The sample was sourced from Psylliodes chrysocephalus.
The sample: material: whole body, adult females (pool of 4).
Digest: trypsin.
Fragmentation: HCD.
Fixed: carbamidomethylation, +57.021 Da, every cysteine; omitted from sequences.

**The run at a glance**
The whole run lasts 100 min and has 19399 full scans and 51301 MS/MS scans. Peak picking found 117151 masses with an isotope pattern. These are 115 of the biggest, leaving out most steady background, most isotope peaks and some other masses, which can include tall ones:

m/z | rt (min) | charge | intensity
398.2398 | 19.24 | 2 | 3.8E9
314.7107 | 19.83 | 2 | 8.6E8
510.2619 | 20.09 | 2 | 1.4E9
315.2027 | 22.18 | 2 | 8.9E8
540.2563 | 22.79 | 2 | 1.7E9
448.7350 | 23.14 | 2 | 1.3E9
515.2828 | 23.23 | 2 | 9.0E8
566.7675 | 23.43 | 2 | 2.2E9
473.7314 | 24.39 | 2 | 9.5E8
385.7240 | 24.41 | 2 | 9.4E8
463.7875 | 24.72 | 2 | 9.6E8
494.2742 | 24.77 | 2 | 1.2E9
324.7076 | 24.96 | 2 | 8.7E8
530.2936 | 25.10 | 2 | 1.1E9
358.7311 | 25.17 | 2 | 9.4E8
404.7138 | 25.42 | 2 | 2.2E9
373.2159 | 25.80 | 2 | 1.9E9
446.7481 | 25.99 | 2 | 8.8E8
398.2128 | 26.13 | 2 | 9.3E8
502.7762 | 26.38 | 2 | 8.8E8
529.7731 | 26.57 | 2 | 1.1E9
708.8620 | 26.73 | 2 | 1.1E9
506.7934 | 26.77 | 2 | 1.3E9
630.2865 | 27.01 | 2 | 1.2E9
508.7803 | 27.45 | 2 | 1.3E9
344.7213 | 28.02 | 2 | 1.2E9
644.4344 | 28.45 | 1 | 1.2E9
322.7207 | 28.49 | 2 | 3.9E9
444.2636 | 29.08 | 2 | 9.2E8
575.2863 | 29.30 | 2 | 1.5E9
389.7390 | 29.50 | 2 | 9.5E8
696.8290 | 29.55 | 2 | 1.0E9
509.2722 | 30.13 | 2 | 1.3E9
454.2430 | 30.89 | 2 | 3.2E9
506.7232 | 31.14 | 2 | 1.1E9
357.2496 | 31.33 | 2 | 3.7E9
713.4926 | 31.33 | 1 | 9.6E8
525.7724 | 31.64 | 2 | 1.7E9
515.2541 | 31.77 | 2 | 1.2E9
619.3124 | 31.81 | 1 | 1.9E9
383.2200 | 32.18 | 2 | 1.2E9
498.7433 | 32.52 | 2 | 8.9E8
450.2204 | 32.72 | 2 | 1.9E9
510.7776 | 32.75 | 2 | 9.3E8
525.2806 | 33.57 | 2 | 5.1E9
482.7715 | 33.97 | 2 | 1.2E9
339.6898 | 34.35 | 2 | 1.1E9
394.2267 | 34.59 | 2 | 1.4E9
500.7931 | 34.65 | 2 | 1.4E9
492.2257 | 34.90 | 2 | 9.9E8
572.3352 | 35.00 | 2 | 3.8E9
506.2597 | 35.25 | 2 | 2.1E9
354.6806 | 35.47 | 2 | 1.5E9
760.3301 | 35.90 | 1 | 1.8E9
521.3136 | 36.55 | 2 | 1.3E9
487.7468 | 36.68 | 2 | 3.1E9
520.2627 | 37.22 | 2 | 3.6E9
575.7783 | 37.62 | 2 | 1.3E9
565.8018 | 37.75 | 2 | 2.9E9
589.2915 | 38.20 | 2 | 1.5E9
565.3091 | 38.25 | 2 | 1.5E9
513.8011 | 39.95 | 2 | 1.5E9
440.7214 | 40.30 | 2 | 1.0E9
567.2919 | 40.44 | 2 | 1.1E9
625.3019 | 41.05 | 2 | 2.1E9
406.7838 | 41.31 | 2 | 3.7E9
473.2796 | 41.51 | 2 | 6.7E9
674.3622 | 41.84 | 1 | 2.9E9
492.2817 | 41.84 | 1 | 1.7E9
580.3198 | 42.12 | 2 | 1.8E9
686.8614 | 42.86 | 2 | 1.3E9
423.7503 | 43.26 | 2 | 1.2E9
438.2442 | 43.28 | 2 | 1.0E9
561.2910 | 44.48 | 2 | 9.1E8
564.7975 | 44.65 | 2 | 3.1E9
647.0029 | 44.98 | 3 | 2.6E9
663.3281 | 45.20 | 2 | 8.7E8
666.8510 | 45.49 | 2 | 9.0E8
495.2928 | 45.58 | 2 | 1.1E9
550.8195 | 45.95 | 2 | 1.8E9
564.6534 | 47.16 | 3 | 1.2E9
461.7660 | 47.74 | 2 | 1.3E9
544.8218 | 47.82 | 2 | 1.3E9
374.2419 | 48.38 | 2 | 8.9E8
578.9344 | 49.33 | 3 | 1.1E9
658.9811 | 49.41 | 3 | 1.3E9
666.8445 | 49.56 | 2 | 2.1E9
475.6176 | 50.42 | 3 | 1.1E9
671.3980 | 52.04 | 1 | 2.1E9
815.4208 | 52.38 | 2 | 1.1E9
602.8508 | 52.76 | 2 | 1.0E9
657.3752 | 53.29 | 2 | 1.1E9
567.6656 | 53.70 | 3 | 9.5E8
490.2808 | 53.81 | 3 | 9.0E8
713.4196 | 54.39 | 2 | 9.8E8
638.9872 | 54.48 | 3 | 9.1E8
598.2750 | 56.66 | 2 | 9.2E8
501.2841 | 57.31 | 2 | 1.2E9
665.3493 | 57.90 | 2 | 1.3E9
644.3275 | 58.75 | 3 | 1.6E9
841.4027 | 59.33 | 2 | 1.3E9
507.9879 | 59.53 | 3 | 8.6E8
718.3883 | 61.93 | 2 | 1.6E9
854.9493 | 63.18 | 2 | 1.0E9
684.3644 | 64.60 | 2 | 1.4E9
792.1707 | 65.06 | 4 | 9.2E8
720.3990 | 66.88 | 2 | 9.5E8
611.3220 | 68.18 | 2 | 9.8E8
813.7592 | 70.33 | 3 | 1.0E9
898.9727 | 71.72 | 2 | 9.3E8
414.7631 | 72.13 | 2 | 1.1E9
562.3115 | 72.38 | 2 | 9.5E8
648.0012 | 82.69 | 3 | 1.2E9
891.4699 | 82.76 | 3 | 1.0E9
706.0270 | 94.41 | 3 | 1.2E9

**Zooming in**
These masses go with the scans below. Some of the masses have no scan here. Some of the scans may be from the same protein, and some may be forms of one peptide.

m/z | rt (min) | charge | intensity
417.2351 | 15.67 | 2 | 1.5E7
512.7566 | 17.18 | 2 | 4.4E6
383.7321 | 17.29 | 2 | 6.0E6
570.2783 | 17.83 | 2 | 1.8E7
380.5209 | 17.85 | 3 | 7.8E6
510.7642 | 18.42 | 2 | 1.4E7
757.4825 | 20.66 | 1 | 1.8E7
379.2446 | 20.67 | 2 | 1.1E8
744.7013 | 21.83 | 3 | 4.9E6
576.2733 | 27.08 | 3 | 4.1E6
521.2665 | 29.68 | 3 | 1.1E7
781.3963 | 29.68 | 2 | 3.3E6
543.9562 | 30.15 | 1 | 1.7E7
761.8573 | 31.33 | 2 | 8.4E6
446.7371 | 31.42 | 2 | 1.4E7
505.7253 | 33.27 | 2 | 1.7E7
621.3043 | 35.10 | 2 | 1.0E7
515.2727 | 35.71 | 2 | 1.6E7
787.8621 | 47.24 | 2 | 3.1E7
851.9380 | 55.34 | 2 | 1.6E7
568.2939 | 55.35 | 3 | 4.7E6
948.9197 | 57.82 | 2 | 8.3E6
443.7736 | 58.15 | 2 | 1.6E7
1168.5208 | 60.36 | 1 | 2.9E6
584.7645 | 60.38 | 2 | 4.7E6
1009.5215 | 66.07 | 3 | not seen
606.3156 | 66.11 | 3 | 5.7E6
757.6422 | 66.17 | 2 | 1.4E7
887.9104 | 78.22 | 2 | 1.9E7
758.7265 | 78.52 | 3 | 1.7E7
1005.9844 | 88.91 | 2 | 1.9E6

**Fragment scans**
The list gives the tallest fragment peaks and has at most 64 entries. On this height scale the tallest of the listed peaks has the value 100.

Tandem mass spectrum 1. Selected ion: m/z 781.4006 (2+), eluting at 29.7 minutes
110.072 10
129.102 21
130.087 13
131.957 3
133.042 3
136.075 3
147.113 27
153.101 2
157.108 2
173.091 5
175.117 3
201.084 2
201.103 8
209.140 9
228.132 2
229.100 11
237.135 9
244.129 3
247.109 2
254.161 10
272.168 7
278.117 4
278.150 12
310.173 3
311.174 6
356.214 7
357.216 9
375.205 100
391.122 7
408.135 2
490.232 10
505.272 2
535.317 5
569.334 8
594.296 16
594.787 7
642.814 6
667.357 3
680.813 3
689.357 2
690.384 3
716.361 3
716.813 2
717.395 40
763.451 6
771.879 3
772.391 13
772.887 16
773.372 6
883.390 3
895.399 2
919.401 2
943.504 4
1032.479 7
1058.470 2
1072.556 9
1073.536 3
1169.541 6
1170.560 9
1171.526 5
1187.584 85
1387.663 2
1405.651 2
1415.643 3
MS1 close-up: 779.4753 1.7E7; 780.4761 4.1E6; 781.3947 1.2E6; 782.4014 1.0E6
Peaks accounted for: 147.11 is y1+ | 278.15 is y2+ | 375.21 is y3+ | 490.23 is y4+ | 254.16 is b2+ | 943.50 is b7+ | 1072.56 is b8+ | 1187.58 is b9+ | 594.30 is b9++ | 642.81 is b10++ | 129.10 is y1-H2O+ | 130.09 is y1-NH3+ | 1387.66 is y11-H2O+ | 237.14 is b2-NH3+ | 1170.56 is b9-NH3+ | 772.39 is precursor-H2O++ | 772.89 is precursor-NH3++ | 201.10 is internal PM-CO | 229.10 is internal PM | 110.07 is imm H | 136.08 is imm Y
Match: RPHLYLYEDPMK
Probability: 90%
Protein: Uncharacterized protein (PSYICH_LOCUS8518, A0A9P0GG61)

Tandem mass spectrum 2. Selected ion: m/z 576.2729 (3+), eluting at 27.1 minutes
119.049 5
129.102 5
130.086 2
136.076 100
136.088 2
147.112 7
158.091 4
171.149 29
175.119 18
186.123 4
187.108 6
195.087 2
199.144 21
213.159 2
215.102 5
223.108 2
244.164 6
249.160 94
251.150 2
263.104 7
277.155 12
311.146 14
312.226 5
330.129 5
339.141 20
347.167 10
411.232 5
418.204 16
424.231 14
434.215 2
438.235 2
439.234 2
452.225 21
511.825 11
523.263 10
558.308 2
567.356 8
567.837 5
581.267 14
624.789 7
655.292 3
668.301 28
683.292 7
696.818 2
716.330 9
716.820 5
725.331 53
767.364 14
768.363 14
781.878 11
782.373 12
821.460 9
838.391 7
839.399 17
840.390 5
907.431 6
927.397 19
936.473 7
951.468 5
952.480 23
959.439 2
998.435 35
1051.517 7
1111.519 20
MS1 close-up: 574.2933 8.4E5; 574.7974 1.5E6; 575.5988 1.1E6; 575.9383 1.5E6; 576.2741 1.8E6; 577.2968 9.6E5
Peaks accounted for: 175.12 is y1+ | 347.17 is y3+ | 418.20 is y4+ | 581.27 is y5+ | 668.30 is y6+ | 767.36 is y7+ | 927.40 is y8+ | 998.44 is y9+ | 1111.52 is y10+ | 624.79 is y11++ | 696.82 is y13++ | 725.33 is y14++ | 781.88 is y15++ | 277.16 is b2+ | 959.44 is b9+ | 158.09 is y1-NH3+ | 716.33 is y14-H2O++ | 716.82 is y14-NH3++ | 249.16 is a2+ | 187.11 is internal VS | 195.09 is internal GH | 251.15 is internal HL | 339.14 is internal GSGH | 136.08 is imm Y | 768.36 is y7+ 13C | 782.37 is y15++ 13C
Match: YIGSGHLACVSYAGDR via the M+1 peak
Probability: 99%
Protein: Uncharacterized protein (PSYICH_LOCUS8518, A0A9P0GG61)

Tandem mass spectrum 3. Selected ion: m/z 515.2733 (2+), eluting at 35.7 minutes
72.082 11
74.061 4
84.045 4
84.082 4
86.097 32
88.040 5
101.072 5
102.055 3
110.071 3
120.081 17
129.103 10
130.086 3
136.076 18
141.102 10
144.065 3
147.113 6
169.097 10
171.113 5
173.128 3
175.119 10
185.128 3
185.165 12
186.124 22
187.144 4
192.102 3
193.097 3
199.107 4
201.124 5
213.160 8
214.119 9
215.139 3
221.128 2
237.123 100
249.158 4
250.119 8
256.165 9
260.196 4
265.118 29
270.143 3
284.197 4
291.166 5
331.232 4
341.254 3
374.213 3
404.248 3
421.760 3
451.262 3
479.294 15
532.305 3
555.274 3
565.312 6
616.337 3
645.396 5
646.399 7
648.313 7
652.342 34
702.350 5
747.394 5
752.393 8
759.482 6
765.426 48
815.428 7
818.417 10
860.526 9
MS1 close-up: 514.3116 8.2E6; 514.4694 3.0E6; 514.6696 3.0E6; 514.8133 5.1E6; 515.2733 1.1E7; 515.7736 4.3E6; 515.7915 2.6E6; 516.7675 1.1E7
Peaks accounted for: 175.12 is y1+ | 451.26 is y3+ | 565.31 is y4+ | 652.34 is y5+ | 765.43 is y6+ | 265.12 is b2+ | 374.21 is y6-H2O++ | 74.06 is a1+ | 237.12 is a2+ | 173.13 is internal LS-CO | 201.12 is internal LS | 86.10 is imm L/I | 136.08 is imm Y
Match: TYLSNYLR
Probability: 99%
Protein: Uncharacterized protein (PSYICH_LOCUS8518, A0A9P0GG61)
Probable second peptide in the scan: APTLLQIGSK/2 at m/z 514.31, with 147.11 is y1+ | 169.10 is b2+ | 270.14 is b3+ | 291.17 is y3+ | 404.25 is y4+ | 645.40 is y6+

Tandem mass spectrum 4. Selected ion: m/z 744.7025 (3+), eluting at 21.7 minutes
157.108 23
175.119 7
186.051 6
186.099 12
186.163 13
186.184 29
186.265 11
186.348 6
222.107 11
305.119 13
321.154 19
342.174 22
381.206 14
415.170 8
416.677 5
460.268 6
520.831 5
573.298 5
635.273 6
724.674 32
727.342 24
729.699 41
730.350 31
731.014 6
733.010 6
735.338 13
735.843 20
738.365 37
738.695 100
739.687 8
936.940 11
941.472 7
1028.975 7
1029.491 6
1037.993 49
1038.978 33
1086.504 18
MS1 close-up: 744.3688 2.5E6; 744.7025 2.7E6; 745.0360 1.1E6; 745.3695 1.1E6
Peaks accounted for: 175.12 is y1+ | 735.34 is y7+ | 1086.50 is y10+ | 735.84 is y14++ | 1037.99 is y19++ | 381.21 is b6++ | 573.30 is b10++ | 936.94 is b17++ | 1028.98 is b19++ | 157.11 is y1-H2O+ | 342.17 is y3-NH3+ | 727.34 is y14-NH3++ | 1029.49 is y19-NH3++ | 941.47 is b8-H2O+ | 738.37 is precursor-H2O+++ | 738.70 is precursor-NH3+++
Match: RPYSTRPTVSSYTMSGTPSR via the M+1 peak
Probability: 85%
Protein: Uncharacterized protein (PSYICH_LOCUS8518, A0A9P0GG61)

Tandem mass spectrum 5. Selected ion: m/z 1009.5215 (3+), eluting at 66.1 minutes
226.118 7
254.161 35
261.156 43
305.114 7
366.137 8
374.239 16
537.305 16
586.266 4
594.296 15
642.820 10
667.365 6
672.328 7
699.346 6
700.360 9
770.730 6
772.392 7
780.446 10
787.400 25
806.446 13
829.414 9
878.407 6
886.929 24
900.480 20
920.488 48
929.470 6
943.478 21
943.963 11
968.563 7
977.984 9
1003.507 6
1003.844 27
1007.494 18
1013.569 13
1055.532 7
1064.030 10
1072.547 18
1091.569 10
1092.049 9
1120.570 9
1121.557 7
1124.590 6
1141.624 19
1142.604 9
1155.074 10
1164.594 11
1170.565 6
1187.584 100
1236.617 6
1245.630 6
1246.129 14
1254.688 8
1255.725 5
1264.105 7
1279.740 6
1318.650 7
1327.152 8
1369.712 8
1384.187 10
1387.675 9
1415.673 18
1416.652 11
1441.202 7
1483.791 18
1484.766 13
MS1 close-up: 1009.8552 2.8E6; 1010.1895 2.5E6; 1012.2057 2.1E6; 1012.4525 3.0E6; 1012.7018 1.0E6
Compared with scan 1, this peptide measures about 1464.76 Da heavier. The peaks in common include that scan's b2+, b8+, b9+, b9++ and b10++.
Peaks accounted for: 261.16 is y2+ | 374.24 is y3+ | 537.31 is y4+ | 700.36 is y5+ | 787.40 is y6+ | 900.48 is y7+ | 1013.57 is y8+ | 1141.62 is y9+ | 1254.69 is y10+ | 1369.71 is y11+ | 1483.79 is y12+ | 806.45 is y13++ | 920.49 is y15++ | 977.98 is y16++ | 1318.65 is y21++ | 254.16 is b2+ | 667.37 is b5+ | 780.45 is b6+ | 1072.55 is b8+ | 1187.58 is b9+ | 594.30 is b9++ | 642.82 is b10++ | 1415.67 is b11+ | 772.39 is b12++ | 829.41 is b13++ | 886.93 is b14++ | 943.48 is b15++ | 1007.49 is b16++ | 1064.03 is b17++ | 1120.57 is b18++ | 1245.63 is b20++ | 1327.15 is b21++ | 1124.59 is y9-NH3+ | 1055.53 is b8-NH3+ | 1170.57 is b9-NH3+ | 699.35 is b11-H2O++ | 878.41 is b14-NH3++ | 1155.07 is b19-H2O++ | 1236.62 is b20-H2O++ | 1387.68 is a11+ | 1003.51 is precursor-H2O+++ | 1003.84 is precursor-NH3+++ | 586.27 is internal PMKND | 1246.13 is b20++ 13C
Match: RPHLYLYEDPMKNDIQLLSYYINK
Probability: 99%
Protein: Uncharacterized protein (PSYICH_LOCUS8518, A0A9P0GG61)

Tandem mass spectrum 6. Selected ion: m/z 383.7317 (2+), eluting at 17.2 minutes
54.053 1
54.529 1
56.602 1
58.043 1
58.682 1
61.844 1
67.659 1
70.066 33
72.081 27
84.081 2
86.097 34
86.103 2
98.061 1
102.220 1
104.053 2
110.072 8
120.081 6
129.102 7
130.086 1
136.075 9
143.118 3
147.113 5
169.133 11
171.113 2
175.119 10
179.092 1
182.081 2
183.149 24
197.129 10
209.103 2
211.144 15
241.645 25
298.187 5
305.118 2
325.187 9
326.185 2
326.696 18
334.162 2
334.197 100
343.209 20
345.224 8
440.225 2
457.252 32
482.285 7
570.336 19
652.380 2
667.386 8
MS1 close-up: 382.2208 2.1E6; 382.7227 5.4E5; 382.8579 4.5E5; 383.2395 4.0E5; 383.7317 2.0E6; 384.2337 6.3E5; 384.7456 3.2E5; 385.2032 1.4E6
Peaks accounted for: 175.12 is y1+ | 343.21 is y3+ | 457.25 is y4+ | 570.34 is y5+ | 667.39 is y6+ | 334.20 is y6++ | 197.13 is b2+ | 326.19 is y3-NH3+ | 440.23 is y4-NH3+ | 169.13 is a2+ | 183.15 is internal PL-CO | 211.14 is internal PL | 325.19 is internal PLN | 70.07 is imm P | 72.08 is imm V | 86.10 is imm L/I
Match: VPLNPAR
Probability: 99%
Protein: Uncharacterized protein (PSYICH_LOCUS8518, A0A9P0GG61)

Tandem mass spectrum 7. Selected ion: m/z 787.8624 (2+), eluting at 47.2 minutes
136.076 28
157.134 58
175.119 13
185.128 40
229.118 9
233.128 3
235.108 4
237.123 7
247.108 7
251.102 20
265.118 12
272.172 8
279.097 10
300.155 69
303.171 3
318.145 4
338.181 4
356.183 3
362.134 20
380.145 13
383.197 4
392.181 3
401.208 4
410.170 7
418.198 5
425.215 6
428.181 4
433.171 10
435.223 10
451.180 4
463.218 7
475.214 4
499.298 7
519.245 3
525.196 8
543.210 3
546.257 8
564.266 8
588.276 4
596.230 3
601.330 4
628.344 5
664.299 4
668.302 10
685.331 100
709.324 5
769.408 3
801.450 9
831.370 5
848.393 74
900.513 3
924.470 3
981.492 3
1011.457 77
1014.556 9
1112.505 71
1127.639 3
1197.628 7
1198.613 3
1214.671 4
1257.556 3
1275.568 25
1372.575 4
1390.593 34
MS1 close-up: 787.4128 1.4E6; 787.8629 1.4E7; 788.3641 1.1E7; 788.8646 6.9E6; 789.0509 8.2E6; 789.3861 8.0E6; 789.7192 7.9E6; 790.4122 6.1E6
Peaks accounted for: 175.12 is y1+ | 338.18 is y2+ | 425.22 is y3+ | 588.28 is y4+ | 685.33 is y5+ | 848.39 is y6+ | 1011.46 is y7+ | 1112.51 is y8+ | 1275.57 is y9+ | 1390.59 is y10+ | 185.13 is b2+ | 300.16 is b3+ | 463.22 is b4+ | 564.27 is b5+ | 668.30 is y5-NH3+ | 831.37 is y6-NH3+ | 1257.56 is y9-H2O+ | 1372.58 is y10-H2O+ | 546.26 is b5-H2O+ | 709.32 is b6-H2O+ | 157.13 is a2+ | 435.22 is a4+ | 229.12 is internal LD | 237.12 is internal YT-CO | 247.11 is internal YT-H2O | 251.10 is internal YS | 265.12 is internal YT | 279.10 is internal DY | 362.13 is internal DYT-H2O | 380.15 is internal DYT | 392.18 is internal LDY | 410.17 is internal YTY-H2O | 428.18 is internal YTY | 543.21 is internal DYTY | 136.08 is imm Y
Match: ALDYTYYPYSYR
Probability: 99%
Protein: Uncharacterized protein (PSYICH_LOCUS8518, A0A9P0GG61)

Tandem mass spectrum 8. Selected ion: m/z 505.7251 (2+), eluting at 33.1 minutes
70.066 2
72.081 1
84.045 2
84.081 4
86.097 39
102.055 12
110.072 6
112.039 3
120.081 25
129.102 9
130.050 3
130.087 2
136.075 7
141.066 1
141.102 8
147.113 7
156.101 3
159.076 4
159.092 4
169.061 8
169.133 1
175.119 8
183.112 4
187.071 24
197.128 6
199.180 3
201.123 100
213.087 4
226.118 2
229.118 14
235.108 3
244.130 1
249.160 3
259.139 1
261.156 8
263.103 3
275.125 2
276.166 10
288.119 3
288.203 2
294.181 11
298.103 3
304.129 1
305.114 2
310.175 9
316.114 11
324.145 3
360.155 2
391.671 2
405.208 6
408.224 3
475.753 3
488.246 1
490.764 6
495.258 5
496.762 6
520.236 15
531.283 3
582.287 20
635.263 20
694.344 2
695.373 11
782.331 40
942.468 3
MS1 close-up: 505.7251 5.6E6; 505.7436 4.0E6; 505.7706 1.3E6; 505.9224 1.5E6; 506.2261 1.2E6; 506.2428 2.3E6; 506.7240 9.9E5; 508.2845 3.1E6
Peaks accounted for: 175.12 is y1+ | 276.17 is y2+ | 405.21 is y3+ | 520.24 is y4+ | 635.26 is y5+ | 782.33 is y6+ | 391.67 is y6++ | 229.12 is b2+ | 259.14 is y2-NH3+ | 201.12 is a2+ | 235.11 is internal FD-CO | 263.10 is internal FD | 84.05 is imm E-H2O | 86.10 is imm L/I | 102.06 is imm E | 120.08 is imm F
Match: DIFDDETR
Probability: 95%
Protein: Uncharacterized protein (PSYICH_LOCUS8518, A0A9P0GG61)

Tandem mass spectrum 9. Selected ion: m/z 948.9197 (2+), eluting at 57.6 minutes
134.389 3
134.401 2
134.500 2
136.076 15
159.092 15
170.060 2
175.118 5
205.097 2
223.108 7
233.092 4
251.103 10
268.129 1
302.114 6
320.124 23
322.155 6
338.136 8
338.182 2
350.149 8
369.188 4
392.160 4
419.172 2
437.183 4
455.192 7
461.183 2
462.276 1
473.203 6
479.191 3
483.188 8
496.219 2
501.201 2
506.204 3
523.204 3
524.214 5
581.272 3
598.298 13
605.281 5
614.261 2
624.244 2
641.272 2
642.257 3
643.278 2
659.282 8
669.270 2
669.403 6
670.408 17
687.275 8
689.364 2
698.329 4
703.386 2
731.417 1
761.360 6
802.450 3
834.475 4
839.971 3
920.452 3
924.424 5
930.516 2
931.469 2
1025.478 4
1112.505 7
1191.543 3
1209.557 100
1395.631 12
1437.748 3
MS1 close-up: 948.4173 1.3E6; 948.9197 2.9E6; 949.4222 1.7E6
Peaks accounted for: 175.12 is y1+ | 338.18 is y2+ | 598.30 is y4+ | 761.36 is y5+ | 924.42 is y6+ | 1025.48 is y7+ | 1112.51 is y8+ | 1209.56 is y9+ | 605.28 is y9++ | 1395.63 is y10+ | 698.33 is y10++ | 251.10 is b2+ | 338.14 is b3+ | 501.20 is b4+ | 687.28 is b5+ | 581.27 is y4-NH3+ | 1191.54 is y9-H2O+ | 233.09 is b2-H2O+ | 320.12 is b3-H2O+ | 483.19 is b4-H2O+ | 669.27 is b5-H2O+ | 223.11 is a2+ | 473.20 is a4+ | 659.28 is a5+ | 322.16 is internal YW-CO | 350.15 is internal YW | 419.17 is internal SYW-H2O | 437.18 is internal SYW | 524.21 is internal SSYW | 136.08 is imm Y | 159.09 is imm W
Match: YSSYWPSTYYPYYR via the M+1 peak
Probability: 99%
Protein: Uncharacterized protein (PSYICH_LOCUS8518, A0A9P0GG61)

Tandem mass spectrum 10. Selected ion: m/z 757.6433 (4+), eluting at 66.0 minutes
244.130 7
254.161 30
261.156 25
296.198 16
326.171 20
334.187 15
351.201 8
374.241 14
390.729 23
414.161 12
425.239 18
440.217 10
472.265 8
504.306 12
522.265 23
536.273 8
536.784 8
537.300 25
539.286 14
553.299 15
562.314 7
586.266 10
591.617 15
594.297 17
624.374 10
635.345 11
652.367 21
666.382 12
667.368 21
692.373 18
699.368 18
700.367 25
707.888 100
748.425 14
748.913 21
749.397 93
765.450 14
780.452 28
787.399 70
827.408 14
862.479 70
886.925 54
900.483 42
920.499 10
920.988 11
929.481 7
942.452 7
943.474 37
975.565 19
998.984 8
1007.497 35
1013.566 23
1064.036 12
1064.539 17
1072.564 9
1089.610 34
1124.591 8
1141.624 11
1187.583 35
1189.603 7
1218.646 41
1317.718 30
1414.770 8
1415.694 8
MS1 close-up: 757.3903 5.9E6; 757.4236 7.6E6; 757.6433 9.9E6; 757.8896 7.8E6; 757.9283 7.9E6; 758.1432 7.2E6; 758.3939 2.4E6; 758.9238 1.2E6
Peaks accounted for: 261.16 is y2+ | 374.24 is y3+ | 537.30 is y4+ | 700.37 is y5+ | 787.40 is y6+ | 900.48 is y7+ | 1013.57 is y8+ | 1141.62 is y9+ | 254.16 is b2+ | 504.31 is b4+ | 667.37 is b5+ | 334.19 is b5++ | 780.45 is b6+ | 390.73 is b6++ | 472.27 is b7++ | 1072.56 is b8+ | 536.78 is b8++ | 1187.58 is b9+ | 594.30 is b9++ | 886.93 is b14++ | 591.62 is b14+++ | 943.47 is b15++ | 1007.50 is b16++ | 1064.04 is b17++ | 244.13 is y2-NH3+ | 1124.59 is y9-NH3+ | 562.31 is y9-H2O++ | 998.98 is b16-NH3++ | 440.22 is internal YLY | 553.30 is internal LYLY | 586.27 is internal PMKND | 1064.54 is b17++ 13C
Match: RPHLYLYEDPMKNDIQLLSYYINK via the M+1 peak
Probability: 99%
Protein: Uncharacterized protein (PSYICH_LOCUS8518, A0A9P0GG61)

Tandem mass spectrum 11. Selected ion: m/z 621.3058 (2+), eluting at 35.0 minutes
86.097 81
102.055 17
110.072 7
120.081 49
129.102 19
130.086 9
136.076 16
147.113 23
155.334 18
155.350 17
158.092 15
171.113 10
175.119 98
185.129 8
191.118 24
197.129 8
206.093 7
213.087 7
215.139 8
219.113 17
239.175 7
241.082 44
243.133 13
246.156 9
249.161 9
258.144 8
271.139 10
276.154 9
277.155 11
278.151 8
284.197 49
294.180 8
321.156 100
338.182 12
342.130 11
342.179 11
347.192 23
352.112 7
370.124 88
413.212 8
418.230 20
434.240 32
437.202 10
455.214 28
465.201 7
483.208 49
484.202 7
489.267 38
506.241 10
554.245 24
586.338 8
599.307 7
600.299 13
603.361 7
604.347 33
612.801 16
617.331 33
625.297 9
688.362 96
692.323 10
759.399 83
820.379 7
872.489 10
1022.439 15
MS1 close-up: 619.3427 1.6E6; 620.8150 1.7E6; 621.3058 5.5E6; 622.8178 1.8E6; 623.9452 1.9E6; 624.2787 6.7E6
Peaks accounted for: 147.11 is y1+ | 276.15 is y2+ | 347.19 is y3+ | 418.23 is y4+ | 489.27 is y5+ | 617.33 is y6+ | 688.36 is y7+ | 759.40 is y8+ | 872.49 is y9+ | 241.08 is b2+ | 370.12 is b3+ | 483.21 is b4+ | 554.25 is b5+ | 129.10 is y1-H2O+ | 130.09 is y1-NH3+ | 258.14 is y2-H2O+ | 600.30 is y6-NH3+ | 352.11 is b3-H2O+ | 465.20 is b4-H2O+ | 213.09 is a2+ | 342.13 is a3+ | 455.21 is a4+ | 185.13 is internal LA | 215.14 is internal EL-CO | 243.13 is internal EL | 271.14 is internal AAQ | 342.18 is internal AAQA | 86.10 is imm L/I | 102.06 is imm E
Match: (-17.03)-QEELAAQAAAEK
Probability: 99%
Protein: Uncharacterized protein (PSYICH_LOCUS8518, A0A9P0GG61)

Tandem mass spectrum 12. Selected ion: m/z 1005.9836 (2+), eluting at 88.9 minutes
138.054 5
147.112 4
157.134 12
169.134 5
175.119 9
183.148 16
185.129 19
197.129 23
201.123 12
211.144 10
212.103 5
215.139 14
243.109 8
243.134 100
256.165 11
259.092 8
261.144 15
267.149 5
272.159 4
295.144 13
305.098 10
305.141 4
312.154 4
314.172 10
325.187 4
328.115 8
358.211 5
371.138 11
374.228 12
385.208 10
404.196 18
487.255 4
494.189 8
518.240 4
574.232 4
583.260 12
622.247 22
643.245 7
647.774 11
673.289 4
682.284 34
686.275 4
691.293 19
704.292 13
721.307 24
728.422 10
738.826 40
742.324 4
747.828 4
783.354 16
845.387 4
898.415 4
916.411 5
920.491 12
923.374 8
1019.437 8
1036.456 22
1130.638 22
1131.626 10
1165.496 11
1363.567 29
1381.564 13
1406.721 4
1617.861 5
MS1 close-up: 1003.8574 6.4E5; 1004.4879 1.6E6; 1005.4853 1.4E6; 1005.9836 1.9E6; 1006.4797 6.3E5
Peaks accounted for: 261.14 is y2+ | 374.23 is y3+ | 494.19 is b4+ | 622.25 is b5+ | 721.31 is b6+ | 923.37 is b8+ | 1036.46 is b9+ | 1165.50 is b10+ | 1381.56 is b12+ | 243.13 is y2-H2O+ | 704.29 is b6-NH3+ | 1019.44 is b9-NH3+ | 1363.57 is b12-H2O+ | 256.17 is internal LAA | 272.16 is internal SLA | 314.17 is internal ALE | 385.21 is internal AALE
Match: YSENQVSDIEESLAALEI via the M+1 peak
Probability: 99%
Protein: ER membrane protein complex subunit 2 (PSYICH_LOCUS9135, A0A9P0CZS5)

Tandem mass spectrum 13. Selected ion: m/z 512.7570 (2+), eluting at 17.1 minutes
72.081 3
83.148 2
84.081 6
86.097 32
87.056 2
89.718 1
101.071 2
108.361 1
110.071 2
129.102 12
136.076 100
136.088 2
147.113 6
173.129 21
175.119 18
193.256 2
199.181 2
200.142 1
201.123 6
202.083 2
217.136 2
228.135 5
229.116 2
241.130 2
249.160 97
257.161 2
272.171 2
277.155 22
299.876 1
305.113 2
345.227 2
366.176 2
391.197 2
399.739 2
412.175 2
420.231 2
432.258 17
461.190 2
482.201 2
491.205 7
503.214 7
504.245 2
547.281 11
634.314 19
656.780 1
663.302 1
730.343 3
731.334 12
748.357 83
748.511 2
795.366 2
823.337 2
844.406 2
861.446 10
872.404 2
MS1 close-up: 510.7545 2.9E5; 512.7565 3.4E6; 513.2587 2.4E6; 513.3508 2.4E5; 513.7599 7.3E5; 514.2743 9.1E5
Peaks accounted for: 175.12 is y1+ | 345.23 is y3+ | 432.26 is y4+ | 547.28 is y5+ | 634.31 is y6+ | 748.36 is y7+ | 861.45 is y8+ | 277.16 is b2+ | 391.20 is b3+ | 257.16 is y2-NH3+ | 730.34 is y7-H2O+ | 731.33 is y7-NH3+ | 366.18 is y7-NH3++ | 844.41 is y8-NH3+ | 249.16 is a2+ | 504.25 is precursor-NH3++ | 202.08 is internal NS | 228.14 is internal LN | 72.08 is imm V | 86.10 is imm L/I | 87.06 is imm N | 136.08 is imm Y
Match: YLNSDSAVR
Probability: 99%
Protein: Uncharacterized protein (PSYICH_LOCUS8518, A0A9P0GG61)

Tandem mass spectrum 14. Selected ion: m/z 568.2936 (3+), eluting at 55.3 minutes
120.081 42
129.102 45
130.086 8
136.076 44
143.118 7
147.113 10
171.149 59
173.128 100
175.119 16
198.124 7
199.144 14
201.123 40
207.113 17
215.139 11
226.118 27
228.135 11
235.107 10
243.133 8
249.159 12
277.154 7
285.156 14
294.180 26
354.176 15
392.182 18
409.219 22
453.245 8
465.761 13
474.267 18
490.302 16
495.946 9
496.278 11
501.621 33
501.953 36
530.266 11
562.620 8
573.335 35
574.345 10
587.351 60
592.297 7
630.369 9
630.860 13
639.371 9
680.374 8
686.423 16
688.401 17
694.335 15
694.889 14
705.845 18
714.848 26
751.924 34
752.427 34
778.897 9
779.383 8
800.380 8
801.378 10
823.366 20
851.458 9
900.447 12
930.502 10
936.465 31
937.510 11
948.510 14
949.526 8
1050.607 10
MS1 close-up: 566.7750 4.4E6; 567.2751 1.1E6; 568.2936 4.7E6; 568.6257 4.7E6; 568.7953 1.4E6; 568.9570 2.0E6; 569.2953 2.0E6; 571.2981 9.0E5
Peaks accounted for: 175.12 is y1+ | 490.30 is y4+ | 587.35 is y5+ | 294.18 is y5++ | 688.40 is y6+ | 851.46 is y7+ | 948.51 is y8+ | 201.12 is b2+ | 592.30 is b5+ | 930.50 is y8-H2O+ | 465.76 is y8-H2O++ | 173.13 is a2+ | 562.62 is precursor-NH3+++ | 392.18 is internal YLD | 136.08 is imm Y
Match: TVYLDYPYTPTTLR
Probability: 99%
Protein: Uncharacterized protein (PSYICH_LOCUS8518, A0A9P0GG61)

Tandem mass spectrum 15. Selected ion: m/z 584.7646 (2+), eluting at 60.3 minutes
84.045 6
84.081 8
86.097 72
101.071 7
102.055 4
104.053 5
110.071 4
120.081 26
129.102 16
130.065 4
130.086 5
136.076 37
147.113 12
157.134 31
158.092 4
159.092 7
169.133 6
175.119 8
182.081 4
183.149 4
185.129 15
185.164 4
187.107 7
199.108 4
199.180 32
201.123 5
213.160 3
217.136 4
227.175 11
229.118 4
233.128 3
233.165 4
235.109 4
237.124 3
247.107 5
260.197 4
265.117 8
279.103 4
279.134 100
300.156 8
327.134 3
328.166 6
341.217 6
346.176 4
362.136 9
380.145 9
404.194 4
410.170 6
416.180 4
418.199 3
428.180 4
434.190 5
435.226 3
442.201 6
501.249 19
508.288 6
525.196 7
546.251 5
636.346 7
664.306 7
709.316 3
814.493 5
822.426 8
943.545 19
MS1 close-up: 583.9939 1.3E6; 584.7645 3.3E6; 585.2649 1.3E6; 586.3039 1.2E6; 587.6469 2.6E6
Relative to scan 7, the neutral mass is about 406.20 Da lighter. Recurring here: scan 7's b2+ and b3+. Moved by the same mass: scan 7's y4+ to 182.08 (y1+ here), y5+ to 279.13 (y2+ here), y6+ to 442.20 (y3+ here).
Peaks accounted for: 182.08 is y1+ | 279.13 is y2+ | 442.20 is y3+ | 185.13 is b2+ | 300.16 is b3+ | 546.25 is b5-H2O+ | 709.32 is b6-H2O+ | 157.13 is a2+ | 201.12 is internal LD-CO | 229.12 is internal LD | 237.12 is internal YT-CO | 247.11 is internal YT-H2O | 265.12 is internal YT | 327.13 is internal YY | 362.14 is internal DYT-H2O | 380.15 is internal DYT | 410.17 is internal YTY-H2O | 428.18 is internal YTY | 86.10 is imm L/I | 136.08 is imm Y
Match: ALDYTYYPY
Probability: 98%
Protein: Uncharacterized protein (PSYICH_LOCUS8518, A0A9P0GG61)

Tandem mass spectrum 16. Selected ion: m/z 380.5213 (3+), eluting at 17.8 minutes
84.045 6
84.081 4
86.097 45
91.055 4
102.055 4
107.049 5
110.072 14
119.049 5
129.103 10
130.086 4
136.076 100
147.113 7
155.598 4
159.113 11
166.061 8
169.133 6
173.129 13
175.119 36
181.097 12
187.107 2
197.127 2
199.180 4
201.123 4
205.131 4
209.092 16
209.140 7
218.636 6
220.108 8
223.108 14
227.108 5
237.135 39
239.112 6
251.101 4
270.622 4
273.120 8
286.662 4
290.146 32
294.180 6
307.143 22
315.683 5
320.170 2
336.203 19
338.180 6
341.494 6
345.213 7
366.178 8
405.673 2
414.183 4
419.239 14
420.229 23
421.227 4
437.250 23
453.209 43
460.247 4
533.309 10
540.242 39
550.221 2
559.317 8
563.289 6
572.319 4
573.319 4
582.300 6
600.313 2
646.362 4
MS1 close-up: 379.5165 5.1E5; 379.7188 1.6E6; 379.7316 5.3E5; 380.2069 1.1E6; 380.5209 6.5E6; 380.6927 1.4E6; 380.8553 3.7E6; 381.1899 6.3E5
Peaks accounted for: 175.12 is y1+ | 290.15 is y2+ | 453.21 is y3+ | 227.11 is y3++ | 540.24 is y4+ | 270.62 is y4++ | 237.14 is b2+ | 336.20 is b3+ | 437.25 is b4+ | 600.31 is b5+ | 273.12 is y2-NH3+ | 419.24 is b4-H2O+ | 582.30 is b5-H2O+ | 209.14 is a2+ | 572.32 is a5+ | 173.13 is internal VT-CO | 201.12 is internal VT | 223.11 is internal YS-CO | 251.10 is internal YS | 320.17 is internal HVT-H2O | 338.18 is internal HVT | 110.07 is imm H | 136.08 is imm Y
Match: VHVTYSYDR
Probability: 99%
Protein: Uncharacterized protein (PSYICH_LOCUS8518, A0A9P0GG61)

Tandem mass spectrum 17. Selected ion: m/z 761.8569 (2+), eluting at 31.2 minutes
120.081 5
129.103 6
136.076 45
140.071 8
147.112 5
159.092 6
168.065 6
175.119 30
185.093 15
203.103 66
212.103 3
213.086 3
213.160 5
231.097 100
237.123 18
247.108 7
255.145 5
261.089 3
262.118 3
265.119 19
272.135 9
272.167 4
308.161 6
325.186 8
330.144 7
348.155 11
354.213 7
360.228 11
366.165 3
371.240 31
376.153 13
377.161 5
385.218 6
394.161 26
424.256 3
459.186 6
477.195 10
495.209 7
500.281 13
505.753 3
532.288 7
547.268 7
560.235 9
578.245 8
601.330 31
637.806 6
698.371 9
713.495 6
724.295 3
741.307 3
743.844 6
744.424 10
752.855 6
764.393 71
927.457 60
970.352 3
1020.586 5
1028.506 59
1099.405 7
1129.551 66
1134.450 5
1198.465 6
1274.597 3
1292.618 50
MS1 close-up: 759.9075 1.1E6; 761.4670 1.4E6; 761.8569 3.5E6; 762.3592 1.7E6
Peaks accounted for: 175.12 is y1+ | 371.24 is y3+ | 500.28 is y4+ | 601.33 is y5+ | 764.39 is y6+ | 927.46 is y7+ | 1028.51 is y8+ | 1129.55 is y9+ | 1292.62 is y10+ | 231.10 is b2+ | 394.16 is b3+ | 495.21 is b4+ | 354.21 is y3-NH3+ | 505.75 is y8-H2O++ | 1274.60 is y10-H2O+ | 637.81 is y10-H2O++ | 213.09 is b2-H2O+ | 376.15 is b3-H2O+ | 477.20 is b4-H2O+ | 578.25 is b5-H2O+ | 741.31 is b6-H2O+ | 203.10 is a2+ | 366.17 is a3+ | 752.86 is precursor-H2O++ | 237.12 is internal YT-CO | 247.11 is internal YT-H2O | 265.12 is internal YT | 136.08 is imm Y
Match: TEYTTYYTEPVR
Probability: 99%
Protein: Uncharacterized protein (PSYICH_LOCUS8518, A0A9P0GG61)

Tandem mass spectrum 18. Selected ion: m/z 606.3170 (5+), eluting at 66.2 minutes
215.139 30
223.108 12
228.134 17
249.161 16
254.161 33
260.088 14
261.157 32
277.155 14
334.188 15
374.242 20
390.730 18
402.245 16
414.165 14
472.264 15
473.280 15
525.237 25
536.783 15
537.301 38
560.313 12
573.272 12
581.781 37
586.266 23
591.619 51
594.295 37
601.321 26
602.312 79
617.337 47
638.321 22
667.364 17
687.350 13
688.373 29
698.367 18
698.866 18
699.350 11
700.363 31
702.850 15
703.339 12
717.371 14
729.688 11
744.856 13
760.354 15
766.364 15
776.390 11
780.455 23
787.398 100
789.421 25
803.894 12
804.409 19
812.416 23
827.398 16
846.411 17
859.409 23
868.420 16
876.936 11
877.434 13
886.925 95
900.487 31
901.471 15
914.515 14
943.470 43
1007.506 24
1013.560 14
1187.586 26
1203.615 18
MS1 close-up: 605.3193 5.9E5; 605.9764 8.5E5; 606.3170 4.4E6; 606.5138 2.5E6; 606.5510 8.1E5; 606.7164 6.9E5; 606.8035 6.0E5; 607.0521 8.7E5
Peaks accounted for: 261.16 is y2+ | 374.24 is y3+ | 537.30 is y4+ | 700.36 is y5+ | 787.40 is y6+ | 900.49 is y7+ | 1013.56 is y8+ | 254.16 is b2+ | 667.36 is b5+ | 334.19 is b5++ | 780.46 is b6+ | 390.73 is b6++ | 472.26 is b7++ | 536.78 is b8++ | 1187.59 is b9+ | 594.30 is b9++ | 886.93 is b14++ | 591.62 is b14+++ | 943.47 is b15++ | 1007.51 is b16++ | 776.39 is b19+++ | 699.35 is b11-H2O++ | 228.13 is internal IN | 249.16 is internal LY-CO | 277.16 is internal LY | 414.17 is internal SYY | 586.27 is internal PMKND
Match: RPHLYLYEDPMKNDIQLLSYYINK via the M+1 peak
Probability: 99%
Protein: Uncharacterized protein (PSYICH_LOCUS8518, A0A9P0GG61)

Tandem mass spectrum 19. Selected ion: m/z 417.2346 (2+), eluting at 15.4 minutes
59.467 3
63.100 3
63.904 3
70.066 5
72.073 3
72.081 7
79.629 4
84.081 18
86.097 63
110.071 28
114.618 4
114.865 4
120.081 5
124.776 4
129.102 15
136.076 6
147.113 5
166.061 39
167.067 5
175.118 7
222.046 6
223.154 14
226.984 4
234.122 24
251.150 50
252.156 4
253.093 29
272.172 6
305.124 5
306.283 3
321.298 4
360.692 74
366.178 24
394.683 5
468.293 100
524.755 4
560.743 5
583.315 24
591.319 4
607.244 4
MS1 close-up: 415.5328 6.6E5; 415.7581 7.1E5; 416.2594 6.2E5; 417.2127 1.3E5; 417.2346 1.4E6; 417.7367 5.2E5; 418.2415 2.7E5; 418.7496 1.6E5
Peaks accounted for: 175.12 is y1+ | 272.17 is y2+ | 468.29 is y4+ | 583.32 is y5+ | 360.69 is y6++ | 251.15 is b2+ | 366.18 is b3+ | 223.15 is a2+ | 253.09 is internal HD | 70.07 is imm P | 72.08 is imm V | 86.10 is imm L/I | 110.07 is imm H
Match: IHDPVPR
Probability: 75%
Protein: Uncharacterized protein (PSYICH_LOCUS8518, A0A9P0GG61), if the peptide is right

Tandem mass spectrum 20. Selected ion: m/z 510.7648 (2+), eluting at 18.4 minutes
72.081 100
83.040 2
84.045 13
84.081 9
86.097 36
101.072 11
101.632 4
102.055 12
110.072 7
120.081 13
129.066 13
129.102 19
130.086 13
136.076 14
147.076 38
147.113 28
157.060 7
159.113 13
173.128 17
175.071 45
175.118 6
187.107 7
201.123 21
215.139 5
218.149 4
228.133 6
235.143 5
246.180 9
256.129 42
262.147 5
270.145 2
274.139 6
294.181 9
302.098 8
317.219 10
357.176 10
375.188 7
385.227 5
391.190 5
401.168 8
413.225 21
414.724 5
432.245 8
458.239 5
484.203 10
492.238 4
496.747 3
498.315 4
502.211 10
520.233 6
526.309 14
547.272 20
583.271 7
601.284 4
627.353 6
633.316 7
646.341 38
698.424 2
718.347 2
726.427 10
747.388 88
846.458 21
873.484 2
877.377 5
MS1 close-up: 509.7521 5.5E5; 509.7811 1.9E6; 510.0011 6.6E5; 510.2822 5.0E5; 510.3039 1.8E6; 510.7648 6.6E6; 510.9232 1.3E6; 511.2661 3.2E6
Peaks accounted for: 147.11 is y1+ | 246.18 is y2+ | 317.22 is y3+ | 432.25 is y4+ | 547.27 is y5+ | 646.34 is y6+ | 747.39 is y7+ | 846.46 is y8+ | 175.07 is b2+ | 274.14 is b3+ | 375.19 is b4+ | 129.10 is y1-H2O+ | 130.09 is y1-NH3+ | 414.72 is y8-H2O++ | 458.24 is y9-H2O++ | 157.06 is b2-H2O+ | 256.13 is b3-H2O+ | 357.18 is b4-H2O+ | 147.08 is a2+ | 159.11 is internal SV-CO | 173.13 is internal VT-CO | 187.11 is internal SV | 201.12 is internal VT | 302.10 is internal DDA | 401.17 is internal VDDA | 72.08 is imm V | 84.08 is imm K-NH3
Match: SSVTVDDAVK
Probability: 99%
Protein: Uncharacterized protein (PSYICH_LOCUS8518, A0A9P0GG61)

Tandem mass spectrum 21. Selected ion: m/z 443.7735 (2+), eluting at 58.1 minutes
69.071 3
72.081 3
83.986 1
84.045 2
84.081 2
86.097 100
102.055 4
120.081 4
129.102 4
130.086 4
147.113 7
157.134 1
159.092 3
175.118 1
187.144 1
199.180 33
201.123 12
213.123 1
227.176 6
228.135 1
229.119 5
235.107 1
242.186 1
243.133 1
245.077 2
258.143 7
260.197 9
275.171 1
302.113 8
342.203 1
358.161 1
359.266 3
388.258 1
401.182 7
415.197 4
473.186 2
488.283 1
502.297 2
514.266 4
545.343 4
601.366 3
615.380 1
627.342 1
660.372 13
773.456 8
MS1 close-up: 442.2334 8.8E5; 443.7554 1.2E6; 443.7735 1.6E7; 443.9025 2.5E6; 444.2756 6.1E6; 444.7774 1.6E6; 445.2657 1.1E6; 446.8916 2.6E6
Peaks accounted for: 147.11 is y1+ | 260.20 is y2+ | 359.27 is y3+ | 545.34 is y4+ | 660.37 is y5+ | 773.46 is y6+ | 227.18 is b2+ | 342.20 is b3+ | 129.10 is y1-H2O+ | 130.09 is y1-NH3+ | 242.19 is y2-H2O+ | 199.18 is a2+ | 302.11 is internal DW | 401.18 is internal DWV | 415.20 is internal LDW | 514.27 is internal LDWV | 72.08 is imm V | 84.08 is imm K-NH3 | 86.10 is imm L/I | 159.09 is imm W
Match: ILDWVLK
Probability: 99%
Protein: ER membrane protein complex subunit 2 (PSYICH_LOCUS9135, A0A9P0CZS5)
Probable second peptide in the scan: DIEDLELNLQK/3 at m/z 443.90, with 229.12 is b2+ | 275.17 is y2+ | 358.16 is b3+ | 388.26 is y3+ | 473.19 is b4+ | 502.30 is y4+ | 615.38 is y5+

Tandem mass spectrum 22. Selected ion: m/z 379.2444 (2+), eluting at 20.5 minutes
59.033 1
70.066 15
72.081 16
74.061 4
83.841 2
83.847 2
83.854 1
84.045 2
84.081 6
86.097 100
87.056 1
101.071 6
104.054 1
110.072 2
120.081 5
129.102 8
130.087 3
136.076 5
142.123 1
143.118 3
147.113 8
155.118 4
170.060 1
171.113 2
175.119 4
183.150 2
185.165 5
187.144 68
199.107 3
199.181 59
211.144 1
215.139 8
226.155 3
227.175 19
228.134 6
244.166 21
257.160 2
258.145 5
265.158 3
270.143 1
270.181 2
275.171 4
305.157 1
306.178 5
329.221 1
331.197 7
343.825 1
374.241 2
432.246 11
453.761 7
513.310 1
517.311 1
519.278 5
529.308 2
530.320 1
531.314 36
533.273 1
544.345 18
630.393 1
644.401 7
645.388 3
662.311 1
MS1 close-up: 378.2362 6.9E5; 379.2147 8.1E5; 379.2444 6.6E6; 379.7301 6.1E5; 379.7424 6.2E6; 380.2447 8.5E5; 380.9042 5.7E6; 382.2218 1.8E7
Peaks accounted for: 147.11 is y1+ | 244.17 is y2+ | 331.20 is y3+ | 432.25 is y4+ | 531.31 is y5+ | 644.40 is y6+ | 227.18 is b2+ | 129.10 is y1-H2O+ | 130.09 is y1-NH3+ | 226.16 is y2-H2O+ | 199.18 is a2+ | 70.07 is imm P | 72.08 is imm V | 74.06 is imm T | 84.08 is imm K-NH3 | 86.10 is imm L/I
Match: LLVTSPK
Probability: 99%
Protein: Uncharacterized protein (PSYICH_LOCUS8518, A0A9P0GG61)

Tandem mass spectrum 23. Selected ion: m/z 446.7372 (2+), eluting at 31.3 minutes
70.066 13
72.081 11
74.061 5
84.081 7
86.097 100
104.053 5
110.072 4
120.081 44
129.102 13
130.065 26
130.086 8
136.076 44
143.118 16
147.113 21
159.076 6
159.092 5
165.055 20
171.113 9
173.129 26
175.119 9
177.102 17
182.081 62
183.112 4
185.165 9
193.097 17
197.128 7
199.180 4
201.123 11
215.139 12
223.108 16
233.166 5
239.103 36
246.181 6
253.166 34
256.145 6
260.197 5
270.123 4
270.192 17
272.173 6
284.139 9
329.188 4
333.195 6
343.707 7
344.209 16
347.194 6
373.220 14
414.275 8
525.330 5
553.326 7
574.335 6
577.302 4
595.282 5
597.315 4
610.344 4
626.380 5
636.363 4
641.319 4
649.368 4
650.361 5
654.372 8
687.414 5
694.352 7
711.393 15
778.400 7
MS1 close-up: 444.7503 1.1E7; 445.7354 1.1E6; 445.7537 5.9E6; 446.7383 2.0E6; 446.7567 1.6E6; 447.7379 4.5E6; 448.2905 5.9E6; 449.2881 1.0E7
Peaks accounted for: 182.08 is y1+ | 239.10 is y2+ | 270.19 is b2+ | 553.33 is b4+ | 654.37 is b5+ | 711.39 is b6+ | 253.17 is b2-NH3+ | 636.36 is b5-H2O+ | 347.19 is b6-H2O++ | 525.33 is a4+ | 626.38 is a5+ | 159.08 is internal TG | 256.15 is internal PW-CO | 284.14 is internal PW | 70.07 is imm P | 74.06 is imm T | 86.10 is imm L/I | 136.08 is imm Y | 159.09 is imm W
Match: LRPWTGY
Probability: 90%
Protein: Uncharacterized protein (PSYICH_LOCUS8518, A0A9P0GG61)

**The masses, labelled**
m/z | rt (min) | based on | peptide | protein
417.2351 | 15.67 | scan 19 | IHDPVPR (uncertain) | Uncharacterized protein (A0A9P0GG61), if the peptide is right
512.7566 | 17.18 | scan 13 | YLNSDSAVR | Uncharacterized protein (A0A9P0GG61)
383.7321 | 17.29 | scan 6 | VPLNPAR | Uncharacterized protein (A0A9P0GG61)
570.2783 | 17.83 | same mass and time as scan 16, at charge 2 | VHVTYSYDR | Uncharacterized protein (A0A9P0GG61)
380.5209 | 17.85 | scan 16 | VHVTYSYDR | Uncharacterized protein (A0A9P0GG61)
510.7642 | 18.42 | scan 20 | SSVTVDDAVK | Uncharacterized protein (A0A9P0GG61)
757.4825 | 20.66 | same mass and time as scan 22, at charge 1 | LLVTSPK | Uncharacterized protein (A0A9P0GG61)
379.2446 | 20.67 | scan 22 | LLVTSPK | Uncharacterized protein (A0A9P0GG61)
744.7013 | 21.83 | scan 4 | RPYSTRPTVSSYTMSGTPSR via the M+1 peak | Uncharacterized protein (A0A9P0GG61)
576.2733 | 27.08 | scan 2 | YIGSGHLACVSYAGDR via the M+1 peak | Uncharacterized protein (A0A9P0GG61)
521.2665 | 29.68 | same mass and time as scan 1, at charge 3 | RPHLYLYEDPMK | Uncharacterized protein (A0A9P0GG61)
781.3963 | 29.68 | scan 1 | RPHLYLYEDPMK | Uncharacterized protein (A0A9P0GG61)
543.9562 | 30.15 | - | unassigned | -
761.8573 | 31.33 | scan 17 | TEYTTYYTEPVR | Uncharacterized protein (A0A9P0GG61)
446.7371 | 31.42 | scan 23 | LRPWTGY | Uncharacterized protein (A0A9P0GG61)
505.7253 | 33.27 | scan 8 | DIFDDETR | Uncharacterized protein (A0A9P0GG61)
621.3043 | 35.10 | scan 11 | (-17.03)-QEELAAQAAAEK | Uncharacterized protein (A0A9P0GG61)
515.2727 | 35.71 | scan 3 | TYLSNYLR | Uncharacterized protein (A0A9P0GG61)
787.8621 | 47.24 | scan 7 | ALDYTYYPYSYR | Uncharacterized protein (A0A9P0GG61)
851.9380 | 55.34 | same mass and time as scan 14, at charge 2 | TVYLDYPYTPTTLR | Uncharacterized protein (A0A9P0GG61)
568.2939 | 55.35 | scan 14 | TVYLDYPYTPTTLR | Uncharacterized protein (A0A9P0GG61)
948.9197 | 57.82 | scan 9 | YSSYWPSTYYPYYR via the M+1 peak | Uncharacterized protein (A0A9P0GG61)
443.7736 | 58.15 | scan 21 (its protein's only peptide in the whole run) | ILDWVLK | ER membrane protein complex subunit 2 (A0A9P0CZS5) (rests on one peptide)
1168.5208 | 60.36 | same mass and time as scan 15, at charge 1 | ALDYTYYPY | Uncharacterized protein (A0A9P0GG61)
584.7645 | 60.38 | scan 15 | ALDYTYYPY | Uncharacterized protein (A0A9P0GG61)
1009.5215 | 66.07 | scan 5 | RPHLYLYEDPMKNDIQLLSYYINK | Uncharacterized protein (A0A9P0GG61)
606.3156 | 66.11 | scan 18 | RPHLYLYEDPMKNDIQLLSYYINK via the M+1 peak | Uncharacterized protein (A0A9P0GG61)
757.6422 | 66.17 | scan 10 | RPHLYLYEDPMKNDIQLLSYYINK via the M+1 peak | Uncharacterized protein (A0A9P0GG61)
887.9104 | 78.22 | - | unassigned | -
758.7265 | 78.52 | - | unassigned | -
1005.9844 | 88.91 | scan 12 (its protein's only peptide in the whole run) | YSENQVSDIEESLAALEI via the M+1 peak | ER membrane protein complex subunit 2 (A0A9P0CZS5) (rests on one peptide)

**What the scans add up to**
- Scans 1, 2, 3, 4, 5, 6, 7, 8, 9, 10, 11, 13, 14, 15, 16, 17, 18, 20, 22 and 23: 18 peptides of Uncharacterized protein (PSYICH_LOCUS8518, A0A9P0GG61). These scans cover residues 12-31, 42-50, 88-94, 100-108, 161-168, 208-221, 233-244, 265-278, 296-303, 354-360, 363-374, 376-391, 396-419, 435-441, 484-493 and 535-546 of its 888 residues. Scan 19 may belong here too.
- Scans 12 and 21: 2 peptides of ER membrane protein complex subunit 2 (PSYICH_LOCUS9135, A0A9P0CZS5). These scans cover residues 249-255 and 261-278 of its 278 residues.